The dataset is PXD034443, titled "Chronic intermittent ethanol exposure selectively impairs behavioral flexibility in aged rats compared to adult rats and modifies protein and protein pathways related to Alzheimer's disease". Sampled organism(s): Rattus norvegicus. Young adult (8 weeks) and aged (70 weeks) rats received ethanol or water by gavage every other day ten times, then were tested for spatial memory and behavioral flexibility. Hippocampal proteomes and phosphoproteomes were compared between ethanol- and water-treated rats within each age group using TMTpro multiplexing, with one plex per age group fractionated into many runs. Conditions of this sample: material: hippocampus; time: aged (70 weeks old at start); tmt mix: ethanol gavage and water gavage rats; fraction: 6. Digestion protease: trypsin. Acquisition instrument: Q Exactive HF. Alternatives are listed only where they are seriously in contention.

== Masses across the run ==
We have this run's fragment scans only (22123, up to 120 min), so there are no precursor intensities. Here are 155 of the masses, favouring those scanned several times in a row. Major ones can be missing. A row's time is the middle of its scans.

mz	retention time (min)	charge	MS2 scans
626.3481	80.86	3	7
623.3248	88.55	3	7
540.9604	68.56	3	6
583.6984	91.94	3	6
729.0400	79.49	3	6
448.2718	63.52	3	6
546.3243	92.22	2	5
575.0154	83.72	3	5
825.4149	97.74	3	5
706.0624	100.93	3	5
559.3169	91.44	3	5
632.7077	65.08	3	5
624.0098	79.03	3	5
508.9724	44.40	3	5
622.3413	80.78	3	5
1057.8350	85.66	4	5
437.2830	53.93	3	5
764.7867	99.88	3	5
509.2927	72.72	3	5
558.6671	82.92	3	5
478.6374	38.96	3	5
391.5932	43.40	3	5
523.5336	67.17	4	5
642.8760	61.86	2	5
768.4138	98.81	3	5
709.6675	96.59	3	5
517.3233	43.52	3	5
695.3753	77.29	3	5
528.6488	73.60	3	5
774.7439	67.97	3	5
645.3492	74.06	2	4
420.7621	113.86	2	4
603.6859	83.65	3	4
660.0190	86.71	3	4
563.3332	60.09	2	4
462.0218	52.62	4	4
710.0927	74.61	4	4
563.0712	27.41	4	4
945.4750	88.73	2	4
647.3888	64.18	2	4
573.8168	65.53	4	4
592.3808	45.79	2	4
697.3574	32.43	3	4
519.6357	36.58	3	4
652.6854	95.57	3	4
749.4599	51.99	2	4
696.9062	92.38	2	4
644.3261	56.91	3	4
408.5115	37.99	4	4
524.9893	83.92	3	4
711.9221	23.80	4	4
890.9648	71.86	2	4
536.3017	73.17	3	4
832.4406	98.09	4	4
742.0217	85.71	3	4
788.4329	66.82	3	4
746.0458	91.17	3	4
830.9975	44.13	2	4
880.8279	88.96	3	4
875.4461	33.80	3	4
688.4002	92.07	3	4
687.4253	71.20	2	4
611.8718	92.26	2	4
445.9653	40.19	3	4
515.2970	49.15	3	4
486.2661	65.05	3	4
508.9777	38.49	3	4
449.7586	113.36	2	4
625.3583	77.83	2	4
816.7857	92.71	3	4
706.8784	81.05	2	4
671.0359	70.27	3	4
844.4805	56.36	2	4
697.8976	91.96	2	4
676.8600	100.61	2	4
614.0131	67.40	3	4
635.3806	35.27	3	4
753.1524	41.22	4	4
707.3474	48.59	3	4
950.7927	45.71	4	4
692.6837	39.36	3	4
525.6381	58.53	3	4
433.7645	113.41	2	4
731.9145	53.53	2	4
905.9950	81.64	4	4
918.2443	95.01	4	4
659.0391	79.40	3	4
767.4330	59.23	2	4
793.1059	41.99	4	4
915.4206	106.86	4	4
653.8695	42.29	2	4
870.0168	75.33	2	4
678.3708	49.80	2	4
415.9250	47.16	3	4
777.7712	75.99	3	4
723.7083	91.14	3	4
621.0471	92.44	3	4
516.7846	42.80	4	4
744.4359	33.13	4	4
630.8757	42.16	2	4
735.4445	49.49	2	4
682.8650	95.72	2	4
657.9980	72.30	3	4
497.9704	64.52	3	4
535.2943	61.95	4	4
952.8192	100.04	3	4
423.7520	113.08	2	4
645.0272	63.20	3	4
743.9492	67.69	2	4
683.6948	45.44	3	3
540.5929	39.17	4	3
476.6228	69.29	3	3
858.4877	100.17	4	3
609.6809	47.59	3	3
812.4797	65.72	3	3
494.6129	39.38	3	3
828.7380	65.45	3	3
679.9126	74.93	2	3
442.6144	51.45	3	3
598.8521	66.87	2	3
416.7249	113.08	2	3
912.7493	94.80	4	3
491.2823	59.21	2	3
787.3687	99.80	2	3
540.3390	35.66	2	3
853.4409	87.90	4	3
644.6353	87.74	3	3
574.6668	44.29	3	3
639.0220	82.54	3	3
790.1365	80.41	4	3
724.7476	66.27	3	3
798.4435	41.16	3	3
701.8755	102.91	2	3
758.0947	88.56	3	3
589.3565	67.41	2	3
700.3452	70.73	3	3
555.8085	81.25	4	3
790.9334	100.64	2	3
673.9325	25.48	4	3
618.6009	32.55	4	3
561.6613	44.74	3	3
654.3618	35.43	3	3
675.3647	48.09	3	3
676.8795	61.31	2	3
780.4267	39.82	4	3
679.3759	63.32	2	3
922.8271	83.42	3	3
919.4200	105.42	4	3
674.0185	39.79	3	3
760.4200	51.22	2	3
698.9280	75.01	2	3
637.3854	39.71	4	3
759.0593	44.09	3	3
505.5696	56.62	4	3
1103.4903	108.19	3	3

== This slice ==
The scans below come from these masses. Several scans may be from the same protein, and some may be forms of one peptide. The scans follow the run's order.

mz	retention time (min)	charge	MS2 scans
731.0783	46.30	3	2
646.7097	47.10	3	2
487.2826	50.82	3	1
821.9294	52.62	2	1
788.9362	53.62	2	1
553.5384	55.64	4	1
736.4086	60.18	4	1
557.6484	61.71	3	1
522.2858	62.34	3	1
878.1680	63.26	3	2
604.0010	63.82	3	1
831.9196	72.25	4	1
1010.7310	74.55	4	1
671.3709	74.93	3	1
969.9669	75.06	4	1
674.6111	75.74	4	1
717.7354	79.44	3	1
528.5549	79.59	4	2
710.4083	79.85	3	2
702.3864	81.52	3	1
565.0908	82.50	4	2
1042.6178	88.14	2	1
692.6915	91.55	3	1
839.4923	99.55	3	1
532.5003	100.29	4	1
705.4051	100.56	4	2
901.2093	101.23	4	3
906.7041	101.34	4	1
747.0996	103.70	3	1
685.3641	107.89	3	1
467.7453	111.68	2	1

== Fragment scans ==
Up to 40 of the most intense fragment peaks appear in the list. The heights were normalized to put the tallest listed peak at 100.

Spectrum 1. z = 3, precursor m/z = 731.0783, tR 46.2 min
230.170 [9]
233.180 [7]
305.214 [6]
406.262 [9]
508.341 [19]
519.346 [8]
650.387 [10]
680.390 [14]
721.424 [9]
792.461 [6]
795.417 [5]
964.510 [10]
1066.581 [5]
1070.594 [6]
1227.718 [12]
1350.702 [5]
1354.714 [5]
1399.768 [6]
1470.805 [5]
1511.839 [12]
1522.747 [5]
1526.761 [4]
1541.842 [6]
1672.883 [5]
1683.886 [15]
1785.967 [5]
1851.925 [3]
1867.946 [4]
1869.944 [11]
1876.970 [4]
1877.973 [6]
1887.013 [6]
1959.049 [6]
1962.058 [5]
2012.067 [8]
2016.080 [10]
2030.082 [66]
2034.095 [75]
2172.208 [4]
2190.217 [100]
Ions assigned: cleaved tag at 305.214, b1 at 406.262, y2 at 508.341, b2 at 519.346, b3 at 650.387, y4 at 680.390, b4 at 721.424, b5 at 792.461, y5 at 795.417, b7 at 964.510, y6 at 1227.718, y8 at 1399.768, y9 at 1470.805, b9 at 1511.839, y10 at 1541.842, y11 at 1672.883, b11 at 1683.886, y12 at 1785.967
Interpretation: (tmtpro)-TLMAAGDK(tmtpro)DGDGK(tmtpro)
ID confidence: 0.99
From: Parvalbumin alpha (Pvalb, P02625)

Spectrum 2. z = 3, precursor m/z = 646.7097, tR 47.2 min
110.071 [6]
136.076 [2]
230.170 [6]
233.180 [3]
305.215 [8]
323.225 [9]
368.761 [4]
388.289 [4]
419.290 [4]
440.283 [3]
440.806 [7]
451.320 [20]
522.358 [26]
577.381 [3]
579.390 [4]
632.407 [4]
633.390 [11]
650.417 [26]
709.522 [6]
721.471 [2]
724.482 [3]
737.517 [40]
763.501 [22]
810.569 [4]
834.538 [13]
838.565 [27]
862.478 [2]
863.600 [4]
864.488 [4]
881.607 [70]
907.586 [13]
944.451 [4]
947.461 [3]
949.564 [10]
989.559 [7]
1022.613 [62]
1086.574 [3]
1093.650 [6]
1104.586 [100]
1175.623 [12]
Ions assigned: cleaved tag at 305.215, y1 at 451.320, y2 at 522.358, y3-H2O at 632.407, y3-NH3 at 633.390, y3 at 650.417, a1 at 709.522, b1 at 737.517, y4 at 763.501, a2 at 810.569, y5 at 834.538, b2 at 838.565, y6 at 949.564, b3 at 989.559, b4-H2O at 1086.574, b4 at 1104.586, b5 at 1175.623
Interpretation: (tmtpro)-K(tmtpro)TC(triox)DALQAK(tmtpro)
ID confidence: 0.90
From: proton-translocating NAD(P)(+) transhydrogenase (Nnt, A0A8I6A0P0)

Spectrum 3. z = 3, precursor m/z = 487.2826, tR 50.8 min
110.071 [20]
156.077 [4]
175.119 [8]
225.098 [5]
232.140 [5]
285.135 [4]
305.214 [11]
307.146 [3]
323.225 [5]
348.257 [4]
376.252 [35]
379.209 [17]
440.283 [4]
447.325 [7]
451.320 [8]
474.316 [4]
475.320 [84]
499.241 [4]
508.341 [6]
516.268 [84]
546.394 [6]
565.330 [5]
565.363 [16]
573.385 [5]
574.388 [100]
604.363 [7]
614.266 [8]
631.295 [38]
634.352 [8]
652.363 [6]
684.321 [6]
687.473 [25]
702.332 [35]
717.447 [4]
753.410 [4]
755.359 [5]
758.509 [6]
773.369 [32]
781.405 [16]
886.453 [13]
Ions assigned: H immonium at 110.071, y1 at 175.119, y2 at 232.140, internal-HF at 285.135, cleaved tag at 305.214, a1 at 348.257, b1 at 376.252, y3 at 379.209, a2 at 447.325, b2 at 475.320, y4-NH3 at 499.241, y4 at 516.268, a3 at 546.394, b3 at 574.388, y5-NH3 at 614.266, y5 at 631.295, b4 at 687.473, y6 at 702.332, b5 at 758.509, y7 at 773.369, y8 at 886.453
Interpretation: (tmtpro)-AVVLAAN(deam)HFGR
ID confidence: 0.99
From: proton-translocating NAD(P)(+) transhydrogenase (Nnt, A0A8I6A0P0)

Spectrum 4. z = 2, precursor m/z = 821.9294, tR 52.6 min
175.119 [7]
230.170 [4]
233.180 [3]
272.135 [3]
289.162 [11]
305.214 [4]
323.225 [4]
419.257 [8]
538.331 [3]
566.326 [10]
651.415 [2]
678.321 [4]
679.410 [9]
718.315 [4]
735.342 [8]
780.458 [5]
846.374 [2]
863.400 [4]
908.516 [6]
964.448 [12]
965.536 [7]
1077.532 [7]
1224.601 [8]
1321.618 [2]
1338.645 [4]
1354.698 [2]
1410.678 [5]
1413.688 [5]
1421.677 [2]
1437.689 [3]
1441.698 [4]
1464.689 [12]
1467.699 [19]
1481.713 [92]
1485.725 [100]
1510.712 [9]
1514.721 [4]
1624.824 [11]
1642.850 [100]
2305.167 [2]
Ions assigned: y1 at 175.119, y2-NH3 at 272.135, y2 at 289.162, cleaved tag at 305.214, b1 at 419.257, a2 at 538.331, b2 at 566.326, a3 at 651.415, y5 at 678.321, b3 at 679.410, y6-NH3 at 718.315, y6 at 735.342, b4 at 780.458, y7-NH3 at 846.374, y7 at 863.400, b5 at 908.516, y8 at 964.448, b6 at 965.536, y9 at 1077.532, y10 at 1224.601, b9 at 1354.698, prec at 1642.850
Interpretation: (tmtpro)-NFITQGPYENR
ID confidence: 0.99
From: V-type proton ATPase subunit B, brain isoform (Atp6v1b2, P62815)

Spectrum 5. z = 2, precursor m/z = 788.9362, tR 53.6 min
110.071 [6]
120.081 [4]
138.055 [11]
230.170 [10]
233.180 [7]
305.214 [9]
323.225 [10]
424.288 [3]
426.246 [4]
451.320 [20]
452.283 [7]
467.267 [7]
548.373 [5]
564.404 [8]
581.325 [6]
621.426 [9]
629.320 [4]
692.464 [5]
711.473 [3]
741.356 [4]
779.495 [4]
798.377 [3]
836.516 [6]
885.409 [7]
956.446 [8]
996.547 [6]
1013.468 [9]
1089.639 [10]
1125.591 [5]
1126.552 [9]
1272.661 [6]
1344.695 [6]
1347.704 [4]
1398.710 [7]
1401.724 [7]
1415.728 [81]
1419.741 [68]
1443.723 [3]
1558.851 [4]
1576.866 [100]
Ions assigned: F immonium at 120.081, cleaved tag at 305.214, a1 at 424.288, y1 at 451.320, b1 at 452.283, y2 at 564.404, b2 at 581.325, y3 at 621.426, y4 at 692.464, b3 at 741.356, y5 at 779.495, b4 at 798.377, y6 at 836.516, b5 at 885.409, b6 at 956.446, y7 at 996.547, b7 at 1013.468, y8 at 1125.591, b8 at 1126.552, prec at 1576.866
Interpretation: (tmtpro)-FEC(cam)GSAGLK(tmtpro)
ID confidence: 0.99
From: Peptide-N(4)-(N-acetyl-beta-glucosaminyl)asparagine amidase (Ngly1, Q5XI55)

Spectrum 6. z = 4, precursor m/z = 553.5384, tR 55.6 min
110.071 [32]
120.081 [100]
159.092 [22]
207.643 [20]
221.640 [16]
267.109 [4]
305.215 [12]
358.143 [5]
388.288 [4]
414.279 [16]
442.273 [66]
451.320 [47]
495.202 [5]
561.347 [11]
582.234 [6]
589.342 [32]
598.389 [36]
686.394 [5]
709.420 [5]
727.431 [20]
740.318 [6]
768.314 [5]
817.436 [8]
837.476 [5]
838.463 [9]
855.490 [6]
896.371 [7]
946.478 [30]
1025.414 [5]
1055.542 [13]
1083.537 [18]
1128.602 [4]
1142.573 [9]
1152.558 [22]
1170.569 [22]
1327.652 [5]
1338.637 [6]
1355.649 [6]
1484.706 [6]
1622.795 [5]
Ions assigned: H immonium at 110.071, F immonium at 120.081, W immonium at 159.092, b1 2+ at 221.640, internal-EH at 267.109, cleaved tag at 305.215, internal-PME at 358.143, a1 at 414.279, b1 at 442.273, y1 at 451.320, internal-PMEH at 495.202, a2 at 561.347, internal-PMEHS at 582.234, b2 at 589.342, y2 at 598.389, b3 at 686.394, y3-H2O at 709.420, y3 at 727.431, internal-PMEHSW at 768.314, b4 at 817.436, y4-H2O at 837.476, y4-NH3 at 838.463, y4 at 855.490, b5 at 946.478, a6 at 1055.542, b6 at 1083.537, y6 at 1128.602, a7 at 1142.573, b7-H2O at 1152.558, b7 at 1170.569, b8-H2O at 1338.637, b9 at 1484.706, y10 at 1622.795
Interpretation: (tmtpro)-HFPMEHSWQEFK(tmtpro)
ID confidence: 0.99
From: Phosphatidylinositol 3,4,5-trisphosphate-dependent Rac exchanger 1 protein (Prex1, A0A8I6GLR6)

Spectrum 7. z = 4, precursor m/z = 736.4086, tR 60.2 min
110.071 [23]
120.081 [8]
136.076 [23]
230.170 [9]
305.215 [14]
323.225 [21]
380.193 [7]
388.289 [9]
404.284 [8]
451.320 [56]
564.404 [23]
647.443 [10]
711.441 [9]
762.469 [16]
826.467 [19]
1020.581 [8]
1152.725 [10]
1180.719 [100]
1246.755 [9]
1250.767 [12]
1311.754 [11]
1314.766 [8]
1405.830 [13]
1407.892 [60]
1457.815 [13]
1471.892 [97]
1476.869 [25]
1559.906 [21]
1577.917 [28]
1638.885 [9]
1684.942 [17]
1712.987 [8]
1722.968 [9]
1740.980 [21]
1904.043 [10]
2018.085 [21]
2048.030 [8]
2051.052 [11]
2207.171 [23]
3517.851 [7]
Ions assigned: Y immonium at 136.076, cleaved tag at 305.215, b1 at 404.284, y1 at 451.320, y2 at 564.404, y3-CH4SO at 647.443, y3 at 711.441, y4-CH4SO at 762.469, y4 at 826.467, a5 at 1152.725, b5 at 1180.719, b7 at 1405.830, b8 at 1476.869, b9-H2O at 1559.906, b9 at 1577.917, a10 at 1712.987, b10-H2O at 1722.968, b10 at 1740.980, b11 at 1904.043, b12 at 2018.085
Interpretation: (tmtpro)-VSEQK(tmtpro)PQATYYNVDM(ox)LK(tmtpro)
ID confidence: 0.99
From: SH3-containing GRB2-like protein 3-interacting protein 1 (Sgip1, P0DJJ3)

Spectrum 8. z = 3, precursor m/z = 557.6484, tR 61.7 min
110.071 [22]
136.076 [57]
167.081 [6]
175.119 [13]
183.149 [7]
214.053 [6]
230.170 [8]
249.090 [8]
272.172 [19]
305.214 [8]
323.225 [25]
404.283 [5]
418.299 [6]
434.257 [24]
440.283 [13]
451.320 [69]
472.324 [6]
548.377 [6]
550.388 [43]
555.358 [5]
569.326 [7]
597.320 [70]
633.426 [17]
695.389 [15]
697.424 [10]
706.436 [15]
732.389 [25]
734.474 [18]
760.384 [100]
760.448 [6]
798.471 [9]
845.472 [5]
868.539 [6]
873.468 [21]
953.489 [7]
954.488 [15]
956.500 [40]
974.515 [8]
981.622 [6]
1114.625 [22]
Ions assigned: Y immonium at 136.076, internal-TM(ox) at 249.090, cleaved tag at 305.214, b1 at 434.257, y1 at 451.320, y2 at 550.388, a2 at 569.326, b2 at 597.320, y3-CH4SO at 633.426, y3 at 697.424, a3 at 732.389, y4-CH4SO at 734.474, b3 at 760.384, y4 at 798.471, a4 at 845.472, b4 at 873.468, b5-H2O at 956.500, b5 at 974.515
Interpretation: (tmtpro)-EYYITM(ox)VK(tmtpro)
ID confidence: 0.99
From: A-type potassium channel modulatory protein DPP6 (Dpp6, P46101) (or a close relative)

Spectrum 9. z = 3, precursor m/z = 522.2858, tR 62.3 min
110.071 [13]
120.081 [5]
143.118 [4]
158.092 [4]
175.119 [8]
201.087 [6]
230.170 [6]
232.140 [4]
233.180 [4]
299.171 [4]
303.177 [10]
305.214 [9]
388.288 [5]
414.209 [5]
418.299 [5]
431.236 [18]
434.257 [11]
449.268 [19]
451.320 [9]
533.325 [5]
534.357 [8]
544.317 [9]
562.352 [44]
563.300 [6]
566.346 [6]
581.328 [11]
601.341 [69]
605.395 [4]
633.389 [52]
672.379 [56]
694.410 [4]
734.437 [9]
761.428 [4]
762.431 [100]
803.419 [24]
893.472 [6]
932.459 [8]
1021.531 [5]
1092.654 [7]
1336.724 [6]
Ions assigned: y1-NH3 at 158.092, y1 at 175.119, internal-AE at 201.087, y2 at 232.140, internal-GLQ at 299.171, y3 at 303.177, cleaved tag at 305.214, y4-NH3 at 414.209, y4 at 431.236, b2 at 449.268, a3 at 534.357, y5 at 544.317, b3 at 562.352, y6 at 601.341, a4 at 605.395, b4 at 633.389, y7 at 672.379, a5 at 734.437, b5 at 762.431, y8 at 803.419, b6 at 893.472, y9 at 932.459, b8 at 1021.531
Interpretation: (tmtpro)-GSLAEMAGLQAGR
ID confidence: 0.99
From: Phosphatidylinositol 3,4,5-trisphosphate-dependent Rac exchanger 1 protein (Prex1, A0A8I6GLR6)

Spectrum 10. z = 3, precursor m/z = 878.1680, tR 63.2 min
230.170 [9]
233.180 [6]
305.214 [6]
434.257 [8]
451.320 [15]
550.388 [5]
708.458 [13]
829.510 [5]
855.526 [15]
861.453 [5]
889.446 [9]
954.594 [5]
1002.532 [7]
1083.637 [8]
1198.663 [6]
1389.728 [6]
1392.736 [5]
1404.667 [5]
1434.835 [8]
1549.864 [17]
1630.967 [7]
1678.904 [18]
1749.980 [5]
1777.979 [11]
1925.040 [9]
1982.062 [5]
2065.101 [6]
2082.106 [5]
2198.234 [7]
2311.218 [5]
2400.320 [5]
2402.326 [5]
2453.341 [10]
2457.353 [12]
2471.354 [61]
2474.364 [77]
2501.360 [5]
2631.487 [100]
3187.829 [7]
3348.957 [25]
Ions assigned: cleaved tag at 305.214, b1 at 434.257, y1 at 451.320, y2 at 550.388, y4 at 708.458, y5 at 855.526, a6 at 861.453, b6 at 889.446, y6 at 954.594, b7 at 1002.532, y7 at 1083.637, y8 at 1198.663, b8 at 1434.835, b9 at 1549.864, y9 at 1630.967, b10 at 1678.904, a11 at 1749.980, b11 at 1777.979, b12 at 1925.040, b13 at 1982.062, b14-H2O at 2065.101
Interpretation: (tmtpro)-EFGGGHIK(tmtpro)DEVFGTVK(tmtpro)
ID confidence: 0.99
From: Twinfilin-1 (Twf1, Q5RJR2)

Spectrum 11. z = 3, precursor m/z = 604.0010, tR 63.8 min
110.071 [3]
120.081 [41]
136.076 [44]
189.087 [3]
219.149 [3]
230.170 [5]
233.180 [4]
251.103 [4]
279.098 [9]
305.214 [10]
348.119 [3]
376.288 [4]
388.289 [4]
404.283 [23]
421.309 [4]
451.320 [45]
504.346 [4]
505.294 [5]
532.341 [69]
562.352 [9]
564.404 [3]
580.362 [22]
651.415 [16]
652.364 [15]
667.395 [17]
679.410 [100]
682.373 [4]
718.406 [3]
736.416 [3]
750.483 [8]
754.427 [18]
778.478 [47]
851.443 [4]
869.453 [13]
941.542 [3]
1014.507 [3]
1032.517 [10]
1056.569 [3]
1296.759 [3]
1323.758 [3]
Ions assigned: F immonium at 120.081, Y immonium at 136.076, internal-YD-CO at 251.103, internal-YD at 279.098, cleaved tag at 305.214, a1 at 376.288, b1 at 404.283, y1 at 451.320, a2 at 504.346, b2 at 532.341, y2-H2O at 562.352, y2 at 580.362, a3 at 651.415, y3 at 667.395, b3 at 679.410, y4-H2O at 736.416, a4 at 750.483, y4 at 754.427, b4 at 778.478, y5-H2O at 851.443, y5 at 869.453, b5 at 941.542, y6-H2O at 1014.507, y6 at 1032.517, b6 at 1056.569
Interpretation: (tmtpro)-VQFVYDSSEK(tmtpro)
ID confidence: 0.99
From: Lysosome-associated membrane glycoprotein 5 (Lamp5, Q5PPI4)

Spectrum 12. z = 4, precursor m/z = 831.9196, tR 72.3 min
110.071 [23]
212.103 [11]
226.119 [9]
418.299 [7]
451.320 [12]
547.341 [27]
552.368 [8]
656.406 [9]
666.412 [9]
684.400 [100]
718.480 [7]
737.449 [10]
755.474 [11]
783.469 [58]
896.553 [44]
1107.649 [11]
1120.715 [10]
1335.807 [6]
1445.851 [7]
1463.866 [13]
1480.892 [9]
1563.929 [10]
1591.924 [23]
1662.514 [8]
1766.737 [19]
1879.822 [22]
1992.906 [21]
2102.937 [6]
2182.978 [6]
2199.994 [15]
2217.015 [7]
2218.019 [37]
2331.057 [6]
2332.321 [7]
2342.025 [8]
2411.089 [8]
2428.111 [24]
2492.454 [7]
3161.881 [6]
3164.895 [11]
Ions assigned: H immonium at 110.071, internal-PN at 212.103, internal-PQ at 226.119, b1 at 418.299, y1 at 451.320, b2 at 547.341, y2 at 552.368, a3 at 656.406, y3 at 666.412, b3 at 684.400, y4 at 737.449, a4 at 755.474, b4 at 783.469, b5 at 896.553, b7 at 1107.649, b10 at 1445.851, y12 at 1766.737, y13 at 1879.822, y14 at 1992.906, y15-H2O at 2102.937, y16-H2O at 2199.994, y16 at 2218.019, y18-H2O at 2411.089
Interpretation: (tmtpro)-LEHVLPNPQLLC(cam)C(cam)DNTQNDANTK(tmtpro) with a sodium ion in place of a proton (+21.982 Da); the site is not settled
ID confidence: 0.90
From: SH3-containing GRB2-like protein 3-interacting protein 1 (Sgip1, P0DJJ3)

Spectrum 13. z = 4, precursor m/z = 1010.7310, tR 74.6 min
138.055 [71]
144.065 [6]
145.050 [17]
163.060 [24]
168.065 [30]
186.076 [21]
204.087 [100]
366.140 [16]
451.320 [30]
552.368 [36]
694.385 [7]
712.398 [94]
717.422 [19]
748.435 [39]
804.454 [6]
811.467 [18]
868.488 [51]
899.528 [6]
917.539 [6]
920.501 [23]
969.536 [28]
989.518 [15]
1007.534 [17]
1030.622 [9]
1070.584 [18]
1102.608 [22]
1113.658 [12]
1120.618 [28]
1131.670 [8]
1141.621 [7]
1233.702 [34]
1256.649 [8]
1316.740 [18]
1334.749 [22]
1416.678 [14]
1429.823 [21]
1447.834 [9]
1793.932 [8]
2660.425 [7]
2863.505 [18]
Ions assigned: HexNAc fragment at 138.055, HexNAc fragment at 144.065, HexNAc-2H2O at 168.065, HexNAc-H2O at 186.076, HexNAc at 204.087, HexHexNAc at 366.140, y1 at 451.320, y2 at 552.368, y3-H2O at 694.385, y3 at 712.398, b4 at 717.422, b5 at 804.454, y4 at 811.467, y5 at 868.488, b6-H2O at 899.528, b6 at 917.539, y6 at 969.536, b7 at 1030.622, y7 at 1070.584, b8-H2O at 1113.658, b8 at 1131.670, y8 at 1141.621, y9 at 1256.649, y10 at 1416.678, Y0 at 2660.425, Y1 at 2863.505
Interpretation: (tmtpro)-AQN(HexNAc2Hex6)VSILTLC(cam)DATTGVC(cam)TK(tmtpro) isolated at M+1
ID confidence: 0.90
From: A-type potassium channel modulatory protein DPP6 (Dpp6, P46101)

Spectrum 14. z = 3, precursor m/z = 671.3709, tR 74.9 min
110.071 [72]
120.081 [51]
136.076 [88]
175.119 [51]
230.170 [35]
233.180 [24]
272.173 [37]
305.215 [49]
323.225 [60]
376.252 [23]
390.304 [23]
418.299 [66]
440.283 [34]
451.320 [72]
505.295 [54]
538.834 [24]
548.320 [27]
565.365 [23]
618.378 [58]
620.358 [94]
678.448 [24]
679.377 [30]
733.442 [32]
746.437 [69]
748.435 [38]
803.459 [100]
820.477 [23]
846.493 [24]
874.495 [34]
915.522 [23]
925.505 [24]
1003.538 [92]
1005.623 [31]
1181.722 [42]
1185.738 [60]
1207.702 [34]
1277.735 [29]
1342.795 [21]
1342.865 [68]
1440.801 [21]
Ions assigned: Y immonium at 136.076, y1 at 175.119, y2 at 272.173, cleaved tag at 305.215, a1 at 390.304, b1 at 418.299, y4 at 548.320, b3 at 620.358, b4 at 733.442, y6 at 748.435, b5 at 820.477
Interpretation: (tmtpro)-LSDISSQTQSIYIPR
ID confidence: 0.99
From: V-type proton ATPase catalytic subunit A (Atp6v1a, A0A1W2Q641)

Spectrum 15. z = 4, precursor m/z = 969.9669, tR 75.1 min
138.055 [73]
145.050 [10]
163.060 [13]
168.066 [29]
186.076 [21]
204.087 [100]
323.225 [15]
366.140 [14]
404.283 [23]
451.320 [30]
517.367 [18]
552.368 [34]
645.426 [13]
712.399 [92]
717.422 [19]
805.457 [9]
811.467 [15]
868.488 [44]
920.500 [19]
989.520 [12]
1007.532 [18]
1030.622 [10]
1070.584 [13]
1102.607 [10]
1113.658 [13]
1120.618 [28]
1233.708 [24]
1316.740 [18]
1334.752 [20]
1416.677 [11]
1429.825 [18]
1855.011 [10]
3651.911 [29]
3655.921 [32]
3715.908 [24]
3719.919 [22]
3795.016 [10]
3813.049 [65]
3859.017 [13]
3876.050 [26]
Ions assigned: nothing assigned
Interpretation: no peptide assigned

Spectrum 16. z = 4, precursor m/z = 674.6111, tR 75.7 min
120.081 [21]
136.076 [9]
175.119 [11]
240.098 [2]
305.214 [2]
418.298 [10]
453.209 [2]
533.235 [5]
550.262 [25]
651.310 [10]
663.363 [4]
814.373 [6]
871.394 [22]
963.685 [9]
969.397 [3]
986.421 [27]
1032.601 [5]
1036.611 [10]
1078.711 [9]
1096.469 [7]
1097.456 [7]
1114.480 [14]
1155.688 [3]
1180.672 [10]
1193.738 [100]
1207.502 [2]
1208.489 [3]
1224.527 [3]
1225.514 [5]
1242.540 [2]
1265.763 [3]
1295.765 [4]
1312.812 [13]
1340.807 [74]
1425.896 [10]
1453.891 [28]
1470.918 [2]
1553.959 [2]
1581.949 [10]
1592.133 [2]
Ions assigned: F immonium at 120.081, Y immonium at 136.076, y1 at 175.119, cleaved tag at 305.214, b1 at 418.298, y3 at 453.209, y4-NH3 at 533.235, y4 at 550.262, y5 at 651.310, internal-K(tmtpro)DD at 663.363, y6 at 814.373, y7 at 871.394, b3 at 963.685, y8-NH3 at 969.397, y8 at 986.421, b4 at 1078.711, y9-H2O at 1096.469, y9-NH3 at 1097.456, y9 at 1114.480, b5 at 1193.738, y10-H2O at 1224.527, y10-NH3 at 1225.514, y10 at 1242.540, a6 at 1312.812, b6 at 1340.807, a7 at 1425.896, b7 at 1453.891, a8 at 1553.959, b8 at 1581.949
Interpretation: (tmtpro)-LIK(tmtpro)DDFLQQN(deam)GYTPYDR
ID confidence: 0.99
From: V-type proton ATPase catalytic subunit A (Atp6v1a, A0A1W2Q641)

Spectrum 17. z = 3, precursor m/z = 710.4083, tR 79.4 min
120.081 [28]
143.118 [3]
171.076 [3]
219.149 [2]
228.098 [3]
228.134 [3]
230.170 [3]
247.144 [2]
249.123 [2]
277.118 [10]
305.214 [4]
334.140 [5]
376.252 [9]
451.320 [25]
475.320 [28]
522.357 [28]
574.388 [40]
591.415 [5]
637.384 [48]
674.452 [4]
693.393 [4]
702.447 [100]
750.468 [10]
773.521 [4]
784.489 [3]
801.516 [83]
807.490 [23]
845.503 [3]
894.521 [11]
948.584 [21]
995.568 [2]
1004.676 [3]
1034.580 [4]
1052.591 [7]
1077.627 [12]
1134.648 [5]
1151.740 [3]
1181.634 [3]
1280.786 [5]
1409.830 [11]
Ions assigned: F immonium at 120.081, internal-VF-CO at 219.149, internal-VQ at 228.134, internal-VF at 247.144, internal-FE-CO at 249.123, internal-FE at 277.118, cleaved tag at 305.214, internal-FEG at 334.140, b1 at 376.252, y1 at 451.320, b2 at 475.320, y2 at 522.357, b3 at 574.388, y3 at 637.384, a4 at 674.452, b4 at 702.447, y4 at 750.468, a5 at 773.521, b5-NH3 at 784.489, b5 at 801.516, y5 at 807.490, y6 at 894.521, b6 at 948.584, y7 at 995.568, y8-H2O at 1034.580, y8 at 1052.591, b7 at 1077.627, b8 at 1134.648, y9 at 1181.634
Interpretation: (tmtpro)-AVVQVFEGTSGIDAK(tmtpro)
ID confidence: 0.99
From: V-type proton ATPase subunit B, brain isoform (Atp6v1b2, P62815)

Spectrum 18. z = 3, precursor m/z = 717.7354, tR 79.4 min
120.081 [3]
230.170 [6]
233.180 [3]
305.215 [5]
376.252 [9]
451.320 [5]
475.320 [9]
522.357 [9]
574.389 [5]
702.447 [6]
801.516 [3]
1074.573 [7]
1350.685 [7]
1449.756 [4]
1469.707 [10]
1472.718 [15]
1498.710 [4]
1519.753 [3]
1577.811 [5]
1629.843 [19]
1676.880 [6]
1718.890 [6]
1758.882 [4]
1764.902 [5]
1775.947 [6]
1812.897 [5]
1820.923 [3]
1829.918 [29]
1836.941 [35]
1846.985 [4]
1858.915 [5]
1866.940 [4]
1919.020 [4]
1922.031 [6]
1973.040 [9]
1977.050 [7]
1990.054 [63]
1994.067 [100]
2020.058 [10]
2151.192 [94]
Relative to scan 17, the neutral mass is about 21.98 Da heavier. The peaks in common include scan 17's b1, b2, b3, b4, b5, y1 and y2.
Ions assigned: F immonium at 120.081, cleaved tag at 305.215, b1 at 376.252, y1 at 451.320, b2 at 475.320, y2 at 522.357, b3 at 574.389, b4 at 702.447, b5 at 801.516, y10 at 1350.685, y11 at 1449.756, y12 at 1577.811, b13 at 1629.843, y13 at 1676.880, y14 at 1775.947, prec at 2151.192
Interpretation: (tmtpro)-AVVQVFEGTSGIDAK(tmtpro) + a sodium ion in place of a proton (+21.982 Da) (site open)
ID confidence: 0.90
From: V-type proton ATPase subunit B, brain isoform (Atp6v1b2, P62815)

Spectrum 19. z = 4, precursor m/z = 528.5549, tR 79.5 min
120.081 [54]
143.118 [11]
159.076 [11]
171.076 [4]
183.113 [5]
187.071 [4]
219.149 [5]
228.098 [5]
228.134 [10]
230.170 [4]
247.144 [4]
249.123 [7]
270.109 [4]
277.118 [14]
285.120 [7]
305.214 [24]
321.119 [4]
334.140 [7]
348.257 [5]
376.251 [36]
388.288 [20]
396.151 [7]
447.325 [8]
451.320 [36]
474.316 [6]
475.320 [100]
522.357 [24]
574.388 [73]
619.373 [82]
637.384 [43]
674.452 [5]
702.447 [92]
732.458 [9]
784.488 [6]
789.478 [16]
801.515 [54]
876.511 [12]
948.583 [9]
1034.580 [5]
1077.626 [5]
Relative to scan 17, the neutral mass is about 18.01 Da lighter. Shared peaks include scan 17's b2, b3, b4, b5, b6, b7, y1 and y2. Moved by the same mass: scan 17's y3 to 619.373, y4 to 732.458, y5 to 789.478, y6 to 876.511, y8 to 1034.580.
Ions assigned: F immonium at 120.081, internal-GT at 159.076, internal-EG at 187.071, internal-VF-CO at 219.149, internal-VQ at 228.134, internal-VF at 247.144, internal-FE-CO at 249.123, internal-FE at 277.118, cleaved tag at 305.214, internal-FEG at 334.140, a1 at 348.257, b1 at 376.251, a2 at 447.325, y1 at 451.320, b2 at 475.320, y2 at 522.357, b3 at 574.388, y3 at 619.373, a4 at 674.452, b4 at 702.447, y4 at 732.458, b5-NH3 at 784.488, y5 at 789.478, b5 at 801.515, y6 at 876.511, b6 at 948.583, y8 at 1034.580, b7 at 1077.626
Interpretation: (tmtpro)-AVVQVFEGTSGID(-h2o)AK(tmtpro)
ID confidence: 0.85
Also possible: something unlisted (0.15)
From: V-type proton ATPase subunit B, brain isoform (Atp6v1b2, P62815)

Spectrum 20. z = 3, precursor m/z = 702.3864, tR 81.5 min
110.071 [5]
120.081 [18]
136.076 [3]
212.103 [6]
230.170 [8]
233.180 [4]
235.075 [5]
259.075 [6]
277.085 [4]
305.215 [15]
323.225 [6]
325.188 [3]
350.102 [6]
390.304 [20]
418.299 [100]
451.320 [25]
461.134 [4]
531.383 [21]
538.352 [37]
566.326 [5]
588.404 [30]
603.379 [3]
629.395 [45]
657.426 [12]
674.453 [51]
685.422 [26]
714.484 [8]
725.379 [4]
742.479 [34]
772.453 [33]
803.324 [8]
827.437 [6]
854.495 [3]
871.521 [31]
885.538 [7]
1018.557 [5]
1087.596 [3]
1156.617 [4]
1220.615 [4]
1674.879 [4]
Ions assigned: F immonium at 120.081, internal-PN at 212.103, internal-M(ox)S at 235.075, internal-EM(ox)-H2O at 259.075, internal-EM(ox) at 277.085, cleaved tag at 305.215, internal-PNI at 325.188, internal-M(ox)SD at 350.102, a1 at 390.304, b1 at 418.299, y1 at 451.320, y2 at 538.352, b3 at 629.395, y3 at 685.422, a4 at 714.484, b4 at 742.479, y4 at 772.453, b5-NH3 at 854.495, b5 at 871.521, y5 at 885.538, b6 at 1018.557, y7 at 1087.596, b8-CH4SO at 1156.617, b8 at 1220.615
Interpretation: (tmtpro)-IPNIEM(ox)SDLSFSK(tmtpro)
ID confidence: 0.99
From: Beta-2-microglobulin (B2m, P07151)

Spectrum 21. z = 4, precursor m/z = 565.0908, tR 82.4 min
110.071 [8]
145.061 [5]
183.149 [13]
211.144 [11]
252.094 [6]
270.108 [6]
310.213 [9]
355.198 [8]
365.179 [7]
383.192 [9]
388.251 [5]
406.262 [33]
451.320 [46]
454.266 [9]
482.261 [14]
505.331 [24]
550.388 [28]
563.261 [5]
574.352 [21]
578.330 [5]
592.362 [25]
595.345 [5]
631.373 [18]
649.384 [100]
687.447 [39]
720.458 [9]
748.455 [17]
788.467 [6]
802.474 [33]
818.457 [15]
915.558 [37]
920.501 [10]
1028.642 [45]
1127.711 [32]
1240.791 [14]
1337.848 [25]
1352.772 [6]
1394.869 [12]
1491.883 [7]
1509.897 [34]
Ions assigned: H immonium at 110.071, internal-SG at 145.061, internal-PL-CO at 183.149, internal-PL at 211.144, internal-N(deam)GP at 270.108, internal-PLV at 310.213, internal-N(deam)GPL at 383.192, b1 at 406.262, y1 at 451.320, b2 at 505.331, y2 at 550.388, b3-H2O at 574.352, b3 at 592.362, b4-H2O at 631.373, b4 at 649.384, y3 at 687.447, a5 at 720.458, b5 at 748.455, y4 at 802.474, y5 at 915.558, b7 at 920.501, y6 at 1028.642, y7 at 1127.711, y8 at 1240.791, y9 at 1337.848, y10 at 1394.869, y11-H2O at 1491.883, y11 at 1509.897
Interpretation: (tmtpro)-TVSGVN(deam)GPLVILDHVK(tmtpro)
ID confidence: 0.95
From: V-type proton ATPase subunit B, brain isoform (Atp6v1b2, P62815)

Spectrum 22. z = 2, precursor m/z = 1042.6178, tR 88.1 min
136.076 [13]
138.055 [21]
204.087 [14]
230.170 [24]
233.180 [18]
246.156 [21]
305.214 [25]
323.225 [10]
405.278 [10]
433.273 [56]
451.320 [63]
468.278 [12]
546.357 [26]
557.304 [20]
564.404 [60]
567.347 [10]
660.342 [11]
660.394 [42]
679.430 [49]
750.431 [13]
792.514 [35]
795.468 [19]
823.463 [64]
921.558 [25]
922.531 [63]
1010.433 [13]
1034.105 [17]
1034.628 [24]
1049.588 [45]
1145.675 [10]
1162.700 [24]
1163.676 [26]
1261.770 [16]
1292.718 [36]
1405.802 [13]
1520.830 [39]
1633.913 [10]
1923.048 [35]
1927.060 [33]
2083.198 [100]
Ions assigned: Y immonium at 136.076, cleaved tag at 305.214, a1 at 405.278, b1 at 433.273, y1 at 451.320, b2 at 546.357, y2 at 564.404, b3 at 660.394, y3 at 679.430, y4 at 792.514, a4 at 795.468, b4 at 823.463, y5 at 921.558, b5 at 922.531, prec-NH3 2+ at 1034.105, y7 at 1162.700, b7 at 1163.676, y8 at 1261.770, b8 at 1292.718, b9 at 1405.802, b10 at 1520.830, b11 at 1633.913
Interpretation: (tmtpro)-QLNYVQLEIDIK(tmtpro)
ID confidence: 0.99
From: Twinfilin-1 (Twf1, Q5RJR2)

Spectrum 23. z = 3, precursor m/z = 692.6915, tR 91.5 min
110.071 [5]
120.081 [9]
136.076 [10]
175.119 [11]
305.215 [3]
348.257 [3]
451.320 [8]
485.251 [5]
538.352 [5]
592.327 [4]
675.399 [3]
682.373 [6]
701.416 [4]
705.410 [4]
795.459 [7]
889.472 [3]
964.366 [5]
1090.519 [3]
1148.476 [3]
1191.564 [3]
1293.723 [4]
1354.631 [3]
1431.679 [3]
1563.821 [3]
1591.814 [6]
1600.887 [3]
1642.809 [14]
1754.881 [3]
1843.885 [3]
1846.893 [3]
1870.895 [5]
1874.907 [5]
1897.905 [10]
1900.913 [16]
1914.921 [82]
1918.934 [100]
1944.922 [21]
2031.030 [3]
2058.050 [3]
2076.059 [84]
Ions assigned: nothing assigned
Interpretation: no peptide assigned

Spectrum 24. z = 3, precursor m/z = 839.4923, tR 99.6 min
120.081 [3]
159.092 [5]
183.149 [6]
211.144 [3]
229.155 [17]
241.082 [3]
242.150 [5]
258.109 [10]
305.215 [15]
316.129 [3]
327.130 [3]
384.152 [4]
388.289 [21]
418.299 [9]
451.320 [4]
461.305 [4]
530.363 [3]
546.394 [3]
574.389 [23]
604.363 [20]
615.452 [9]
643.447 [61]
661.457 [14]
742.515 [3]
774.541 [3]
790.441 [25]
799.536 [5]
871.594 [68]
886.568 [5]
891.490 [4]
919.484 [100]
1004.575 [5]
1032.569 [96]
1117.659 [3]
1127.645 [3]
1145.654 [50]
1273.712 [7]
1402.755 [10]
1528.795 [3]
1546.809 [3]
Ions assigned: W immonium at 159.092, y2-H2O at 211.144, y2 at 229.155, internal-IQ at 242.150, internal-QE at 258.109, cleaved tag at 305.215, internal-EW at 316.129, b1 at 418.299, internal-K(tmtpro)P at 530.363, internal-LK(tmtpro) at 546.394, b3 at 604.363, y3-H2O at 643.447, y3 at 661.457, internal-VPLK(tmtpro) at 742.515, y4 at 774.541, b4 at 790.441, y5 at 871.594, a5 at 891.490, b5 at 919.484, a6 at 1004.575, b6 at 1032.569, a7 at 1117.659, b7-H2O at 1127.645, b7 at 1145.654, b8 at 1273.712, b9 at 1402.755, b11-H2O at 1528.795, b11 at 1546.809
Interpretation: (tmtpro)-IGEWELIQESGVPLK(tmtpro)PL
ID confidence: 0.99
From: Ubiquitin carboxyl-terminal hydrolase (Usp5, A6ILL7)

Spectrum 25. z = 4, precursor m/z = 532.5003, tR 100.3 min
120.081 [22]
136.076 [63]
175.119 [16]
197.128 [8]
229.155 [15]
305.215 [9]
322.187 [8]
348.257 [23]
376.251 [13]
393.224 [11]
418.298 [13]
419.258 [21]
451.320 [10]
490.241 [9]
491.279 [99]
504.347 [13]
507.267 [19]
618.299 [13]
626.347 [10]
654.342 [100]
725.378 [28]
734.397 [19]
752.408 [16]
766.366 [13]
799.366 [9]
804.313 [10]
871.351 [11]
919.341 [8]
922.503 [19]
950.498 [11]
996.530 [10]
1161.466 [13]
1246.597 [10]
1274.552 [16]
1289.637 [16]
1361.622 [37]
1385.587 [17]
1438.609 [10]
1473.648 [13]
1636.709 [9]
Ions assigned: F immonium at 120.081, Y immonium at 136.076, y1 at 175.119, cleaved tag at 305.215, y2 at 322.187, a1 at 348.257, b1 at 376.251, y3 at 393.224, y4-NH3 at 490.241, b2 at 491.279, y4 at 507.267, y5-NH3 at 618.299, a3 at 626.347, b3 at 654.342, b4 at 725.378, y6 at 766.366, y9 at 1161.466, b8 at 1246.597, y10 at 1274.552, b9 at 1361.622, y11-NH3 at 1385.587, y12 at 1473.648, y13 at 1636.709
Interpretation: (tmtpro)-ADYAQLLEDMQNAFR plus a calcium ion in place of two protons (+37.947 Da), site not determined
ID confidence: 0.90
From: V-type proton ATPase catalytic subunit A (Atp6v1a, A0A1W2Q641)

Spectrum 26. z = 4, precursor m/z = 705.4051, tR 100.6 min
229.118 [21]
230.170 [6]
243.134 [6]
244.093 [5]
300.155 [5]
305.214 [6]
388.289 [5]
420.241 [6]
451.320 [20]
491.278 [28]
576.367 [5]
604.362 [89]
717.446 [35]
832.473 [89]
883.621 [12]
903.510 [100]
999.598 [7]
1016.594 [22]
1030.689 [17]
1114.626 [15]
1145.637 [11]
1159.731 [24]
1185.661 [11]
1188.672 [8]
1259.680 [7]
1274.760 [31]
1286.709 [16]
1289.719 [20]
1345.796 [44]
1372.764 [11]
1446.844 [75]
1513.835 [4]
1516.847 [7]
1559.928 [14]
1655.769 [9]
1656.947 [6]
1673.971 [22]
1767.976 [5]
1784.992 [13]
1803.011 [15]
Ions assigned: internal-LD at 229.118, internal-LE at 243.134, internal-EN at 244.093, internal-LDA at 300.155, cleaved tag at 305.214, b1 at 420.241, y1 at 451.320, b2 at 491.278, a3 at 576.367, b3 at 604.362, b4 at 717.446, b5 at 832.473, y2 at 883.621, b6 at 903.510, b7 at 1016.594, y3 at 1030.689, b8 at 1145.637, y4 at 1159.731, b9 at 1259.680, y5 at 1274.760, y6 at 1345.796, b10 at 1372.764, y7 at 1446.844, y8 at 1559.928, y9-NH3 at 1656.947, y9 at 1673.971, y10-H2O at 1784.992, y10 at 1803.011
Interpretation: (tmtpro)-DAILDALENLTADEFK(tmtpro)K(tmtpro)
ID confidence: 0.99
From: Apoptosis-associated speck-like protein containing a CARD (Pycard, Q8CHK8)

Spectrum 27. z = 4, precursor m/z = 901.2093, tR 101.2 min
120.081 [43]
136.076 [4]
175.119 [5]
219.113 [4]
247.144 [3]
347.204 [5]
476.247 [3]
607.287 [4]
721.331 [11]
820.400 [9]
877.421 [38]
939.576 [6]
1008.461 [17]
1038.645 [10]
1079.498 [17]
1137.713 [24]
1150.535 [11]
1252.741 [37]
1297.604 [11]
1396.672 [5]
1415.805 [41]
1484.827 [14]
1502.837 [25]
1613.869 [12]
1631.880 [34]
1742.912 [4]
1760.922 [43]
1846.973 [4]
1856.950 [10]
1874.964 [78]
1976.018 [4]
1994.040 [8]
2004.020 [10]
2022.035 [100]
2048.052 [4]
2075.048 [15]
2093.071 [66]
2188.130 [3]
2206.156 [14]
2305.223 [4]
Ions assigned: F immonium at 120.081, Y immonium at 136.076, y1 at 175.119, internal-FA at 219.113, internal-VF at 247.144, y3 at 347.204, y4 at 476.247, y5 at 607.287, y6 at 721.331, y7 at 820.400, y8 at 877.421, b3 at 939.576, y9 at 1008.461, b4 at 1038.645, y10 at 1079.498, b5 at 1137.713, y11 at 1150.535, b6 at 1252.741, y12 at 1297.604, y13 at 1396.672, b7 at 1415.805, b8-H2O at 1484.827, b8 at 1502.837, b9-H2O at 1613.869, b9 at 1631.880, b10-H2O at 1742.912, b10 at 1760.922, a11 at 1846.973, b11-H2O at 1856.950, b11 at 1874.964, a12 at 1994.040, b12-H2O at 2004.020, b12 at 2022.035, b13-H2O at 2075.048, b13 at 2093.071, b14-H2O at 2188.130, b14 at 2206.156, b15 at 2305.223
Interpretation: (tmtpro)-SK(tmtpro)DVVDYSEENFAIVFAAMGVNMETAR
ID confidence: 0.99
From: V-type proton ATPase subunit B, brain isoform (Atp6v1b2, P62815)

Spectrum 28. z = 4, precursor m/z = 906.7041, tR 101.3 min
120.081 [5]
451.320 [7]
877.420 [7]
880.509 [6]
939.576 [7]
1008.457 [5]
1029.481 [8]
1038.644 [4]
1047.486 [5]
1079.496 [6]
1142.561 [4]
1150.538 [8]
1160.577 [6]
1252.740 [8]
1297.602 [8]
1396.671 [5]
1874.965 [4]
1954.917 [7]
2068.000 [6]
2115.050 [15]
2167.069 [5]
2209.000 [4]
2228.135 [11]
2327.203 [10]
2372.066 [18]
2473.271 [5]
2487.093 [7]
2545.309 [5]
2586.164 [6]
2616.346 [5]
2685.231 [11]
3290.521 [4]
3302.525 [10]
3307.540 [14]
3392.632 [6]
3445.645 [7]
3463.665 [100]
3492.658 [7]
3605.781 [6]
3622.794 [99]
Ions assigned: F immonium at 120.081, y8 at 877.420, b3 at 939.576, y9 at 1008.457, b4 at 1038.644, y10 at 1079.496, y11 at 1150.538, b6 at 1252.740, y12 at 1297.602, y13 at 1396.671, b13 at 2115.050, y20 at 2209.000, b14 at 2228.135, b15 at 2327.203, y21 at 2372.066, y22 at 2487.093, b17 at 2545.309, y23 at 2586.164, b18 at 2616.346, y24 at 2685.231
Interpretation: (tmtpro)-SK(tmtpro)DVVDYSEENFAIVFAAMGVNMETAR + a sodium ion in place of a proton (+21.982 Da) (site open)
ID confidence: 0.40
Also possible: something unlisted (0.60)
From: V-type proton ATPase subunit B, brain isoform (Atp6v1b2, P62815), if the peptide is right

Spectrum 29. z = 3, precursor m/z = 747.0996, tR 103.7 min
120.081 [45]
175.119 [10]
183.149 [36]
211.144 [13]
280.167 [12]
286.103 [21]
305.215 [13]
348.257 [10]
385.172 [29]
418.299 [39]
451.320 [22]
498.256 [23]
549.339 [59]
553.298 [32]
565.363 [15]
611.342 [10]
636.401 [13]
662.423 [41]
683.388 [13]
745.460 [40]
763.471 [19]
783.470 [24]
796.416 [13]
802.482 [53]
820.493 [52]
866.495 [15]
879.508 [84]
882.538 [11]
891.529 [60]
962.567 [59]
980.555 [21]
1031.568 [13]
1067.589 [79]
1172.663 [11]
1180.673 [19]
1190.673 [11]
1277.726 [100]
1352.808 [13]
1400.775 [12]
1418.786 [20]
Ions assigned: F immonium at 120.081, y1 at 175.119, internal-PI-CO at 183.149, internal-PI at 211.144, cleaved tag at 305.215, b1 at 418.299, b2 at 549.339, b3 at 662.423, y5 at 683.388, b4-H2O at 745.460, b4 at 763.471, b5-H2O at 802.482, b5 at 820.493, y7 at 879.508, b6 at 891.529, b7 at 962.567, y8 at 980.555, y9 at 1067.589, y10 at 1180.673, y11 at 1277.726
Interpretation: (tmtpro)-LMITGAAPISTPVLTFFR
ID confidence: 0.99
From: Long-chain-fatty-acid--CoA ligase 5 (Acsl5, O88813)

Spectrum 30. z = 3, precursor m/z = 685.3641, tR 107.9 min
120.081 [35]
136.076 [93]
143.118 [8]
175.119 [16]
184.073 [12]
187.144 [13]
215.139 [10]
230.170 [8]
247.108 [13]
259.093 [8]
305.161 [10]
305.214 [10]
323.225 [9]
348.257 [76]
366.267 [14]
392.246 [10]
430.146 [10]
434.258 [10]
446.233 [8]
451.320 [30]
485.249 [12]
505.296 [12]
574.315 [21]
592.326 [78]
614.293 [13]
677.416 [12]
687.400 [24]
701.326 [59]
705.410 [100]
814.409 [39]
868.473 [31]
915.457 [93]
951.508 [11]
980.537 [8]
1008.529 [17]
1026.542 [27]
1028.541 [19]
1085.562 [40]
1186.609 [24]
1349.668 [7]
Ions assigned: F immonium at 120.081, Y immonium at 136.076, y1 at 175.119, internal-IT-CO at 187.144, internal-IT at 215.139, y2-NH3 at 305.161, cleaved tag at 305.214, b1 at 434.258, y3 at 485.249, b2 at 505.296, b3-H2O at 574.315, b3 at 592.326, y4 at 614.293, a4 at 677.416, b4-H2O at 687.400, y5 at 701.326, b4 at 705.410, y6 at 814.409, b5 at 868.473, y7 at 915.457, b6-H2O at 951.508, b7-H2O at 1008.529, b7 at 1026.542, y8 at 1028.541, y9 at 1085.562, y10 at 1186.609, y11 at 1349.668
Interpretation: (tmtpro)-EASIYTGITLSEYFR
ID confidence: 0.99
From: V-type proton ATPase catalytic subunit A (Atp6v1a, A0A1W2Q641)

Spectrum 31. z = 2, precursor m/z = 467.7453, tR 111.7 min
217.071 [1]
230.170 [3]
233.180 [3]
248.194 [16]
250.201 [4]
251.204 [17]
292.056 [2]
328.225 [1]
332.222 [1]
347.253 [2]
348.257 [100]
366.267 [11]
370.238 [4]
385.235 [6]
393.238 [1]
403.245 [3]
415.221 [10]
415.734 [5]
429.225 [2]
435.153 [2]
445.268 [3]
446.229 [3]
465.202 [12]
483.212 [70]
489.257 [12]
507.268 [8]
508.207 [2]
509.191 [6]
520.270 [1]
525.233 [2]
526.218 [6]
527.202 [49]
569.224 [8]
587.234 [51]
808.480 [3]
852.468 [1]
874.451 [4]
Ions assigned: nothing assigned
Interpretation: unidentified

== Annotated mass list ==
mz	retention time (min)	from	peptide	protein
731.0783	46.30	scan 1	(tmtpro)-TLMAAGDK(tmtpro)DGDGK(tmtpro)	Pvalb
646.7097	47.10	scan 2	(tmtpro)-K(tmtpro)TC(triox)DALQAK(tmtpro)	Nnt
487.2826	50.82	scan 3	(tmtpro)-AVVLAAN(deam)HFGR	Nnt
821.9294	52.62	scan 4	(tmtpro)-NFITQGPYENR	Atp6v1b2
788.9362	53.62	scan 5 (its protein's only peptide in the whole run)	(tmtpro)-FEC(cam)GSAGLK(tmtpro)	Ngly1 (rests on one peptide)
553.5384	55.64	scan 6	(tmtpro)-HFPMEHSWQEFK(tmtpro)	Prex1
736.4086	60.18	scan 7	(tmtpro)-VSEQK(tmtpro)PQATYYNVDM(ox)LK(tmtpro)	Sgip1
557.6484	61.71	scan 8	(tmtpro)-EYYITM(ox)VK(tmtpro)	Dpp6 (or a close relative)
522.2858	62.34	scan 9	(tmtpro)-GSLAEMAGLQAGR	Prex1
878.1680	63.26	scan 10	(tmtpro)-EFGGGHIK(tmtpro)DEVFGTVK(tmtpro)	Twf1
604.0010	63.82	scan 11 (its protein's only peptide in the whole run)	(tmtpro)-VQFVYDSSEK(tmtpro)	Lamp5 (rests on one peptide)
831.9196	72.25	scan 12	(tmtpro)-LEHVLPNPQLLC(cam)C(cam)DNTQNDANTK(tmtpro) and a sodium ion in place of a proton (+21.982 Da), position not fixed by the fragments	Sgip1
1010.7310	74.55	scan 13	(tmtpro)-AQN(HexNAc2Hex6)VSILTLC(cam)DATTGVC(cam)TK(tmtpro) isolated at M+1	Dpp6
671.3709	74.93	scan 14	(tmtpro)-LSDISSQTQSIYIPR	Atp6v1a
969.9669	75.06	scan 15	no label	-
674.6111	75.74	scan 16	(tmtpro)-LIK(tmtpro)DDFLQQN(deam)GYTPYDR	Atp6v1a
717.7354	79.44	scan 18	(tmtpro)-AVVQVFEGTSGIDAK(tmtpro) + a sodium ion in place of a proton (+21.982 Da) (site open)	Atp6v1b2
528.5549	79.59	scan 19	(tmtpro)-AVVQVFEGTSGID(-h2o)AK(tmtpro)	Atp6v1b2
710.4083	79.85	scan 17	(tmtpro)-AVVQVFEGTSGIDAK(tmtpro)	Atp6v1b2
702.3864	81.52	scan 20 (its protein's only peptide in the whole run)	(tmtpro)-IPNIEM(ox)SDLSFSK(tmtpro)	B2m (rests on one peptide)
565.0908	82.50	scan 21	(tmtpro)-TVSGVN(deam)GPLVILDHVK(tmtpro)	Atp6v1b2
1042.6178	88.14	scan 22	(tmtpro)-QLNYVQLEIDIK(tmtpro)	Twf1
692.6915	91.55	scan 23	no label	-
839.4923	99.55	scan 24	(tmtpro)-IGEWELIQESGVPLK(tmtpro)PL	Usp5
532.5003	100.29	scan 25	(tmtpro)-ADYAQLLEDMQNAFR and a calcium ion in place of two protons (+37.947 Da), position not fixed by the fragments	Atp6v1a
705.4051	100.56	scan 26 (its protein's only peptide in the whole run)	(tmtpro)-DAILDALENLTADEFK(tmtpro)K(tmtpro)	Pycard (rests on one peptide)
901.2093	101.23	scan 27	(tmtpro)-SK(tmtpro)DVVDYSEENFAIVFAAMGVNMETAR	Atp6v1b2
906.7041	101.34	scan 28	(tmtpro)-SK(tmtpro)DVVDYSEENFAIVFAAMGVNMETAR with a sodium ion in place of a proton (+21.982 Da); the site is not settled (only a guess)	Atp6v1b2, if the peptide is right
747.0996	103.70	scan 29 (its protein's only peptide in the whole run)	(tmtpro)-LMITGAAPISTPVLTFFR	Acsl5 (rests on one peptide)
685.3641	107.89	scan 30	(tmtpro)-EASIYTGITLSEYFR	Atp6v1a
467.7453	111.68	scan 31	no label	-

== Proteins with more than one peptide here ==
- Scans 2 and 3: 2 peptides of proton-translocating NAD(P)(+) transhydrogenase (Nnt, A0A8I6A0P0). These scans cover residues 258-268 and 1126-1134 of its 1141 residues.
- Scans 4, 17, 18, 19, 21 and 27: 4 peptides of V-type proton ATPase subunit B, brain isoform (Atp6v1b2, P62815). These scans cover residues 49-64, 94-108, 216-242 and 461-471 of its 511 residues. Scan 28 may belong here too.
- Scans 6 and 9: 2 peptides of Phosphatidylinositol 3,4,5-trisphosphate-dependent Rac exchanger 1 protein (Prex1, A0A8I6GLR6). These scans cover residues 649-661 and 1237-1248 of its 1646 residues.
- Scans 7 and 12: 2 peptides of SH3-containing GRB2-like protein 3-interacting protein 1 (Sgip1, P0DJJ3). These scans cover residues 620-642 and 658-674 of its 827 residues.
- Scans 8 and 13: 2 peptides of A-type potassium channel modulatory protein DPP6 (Dpp6, P46101). These scans cover residues 374-381 and 396-414 of its 859 residues. 1 of the peptides could also come from a close relative.
- Scans 10 and 22: 2 peptides of Twinfilin-1 (Twf1, Q5RJR2). These scans cover residues 111-126 and 197-208 of its 350 residues.
- Scans 14, 16, 25 and 30: 4 peptides of V-type proton ATPase catalytic subunit A (Atp6v1a, A0A1W2Q641). These scans cover residues 152-166, 370-384, 560-576 and 645-659 of its 663 residues.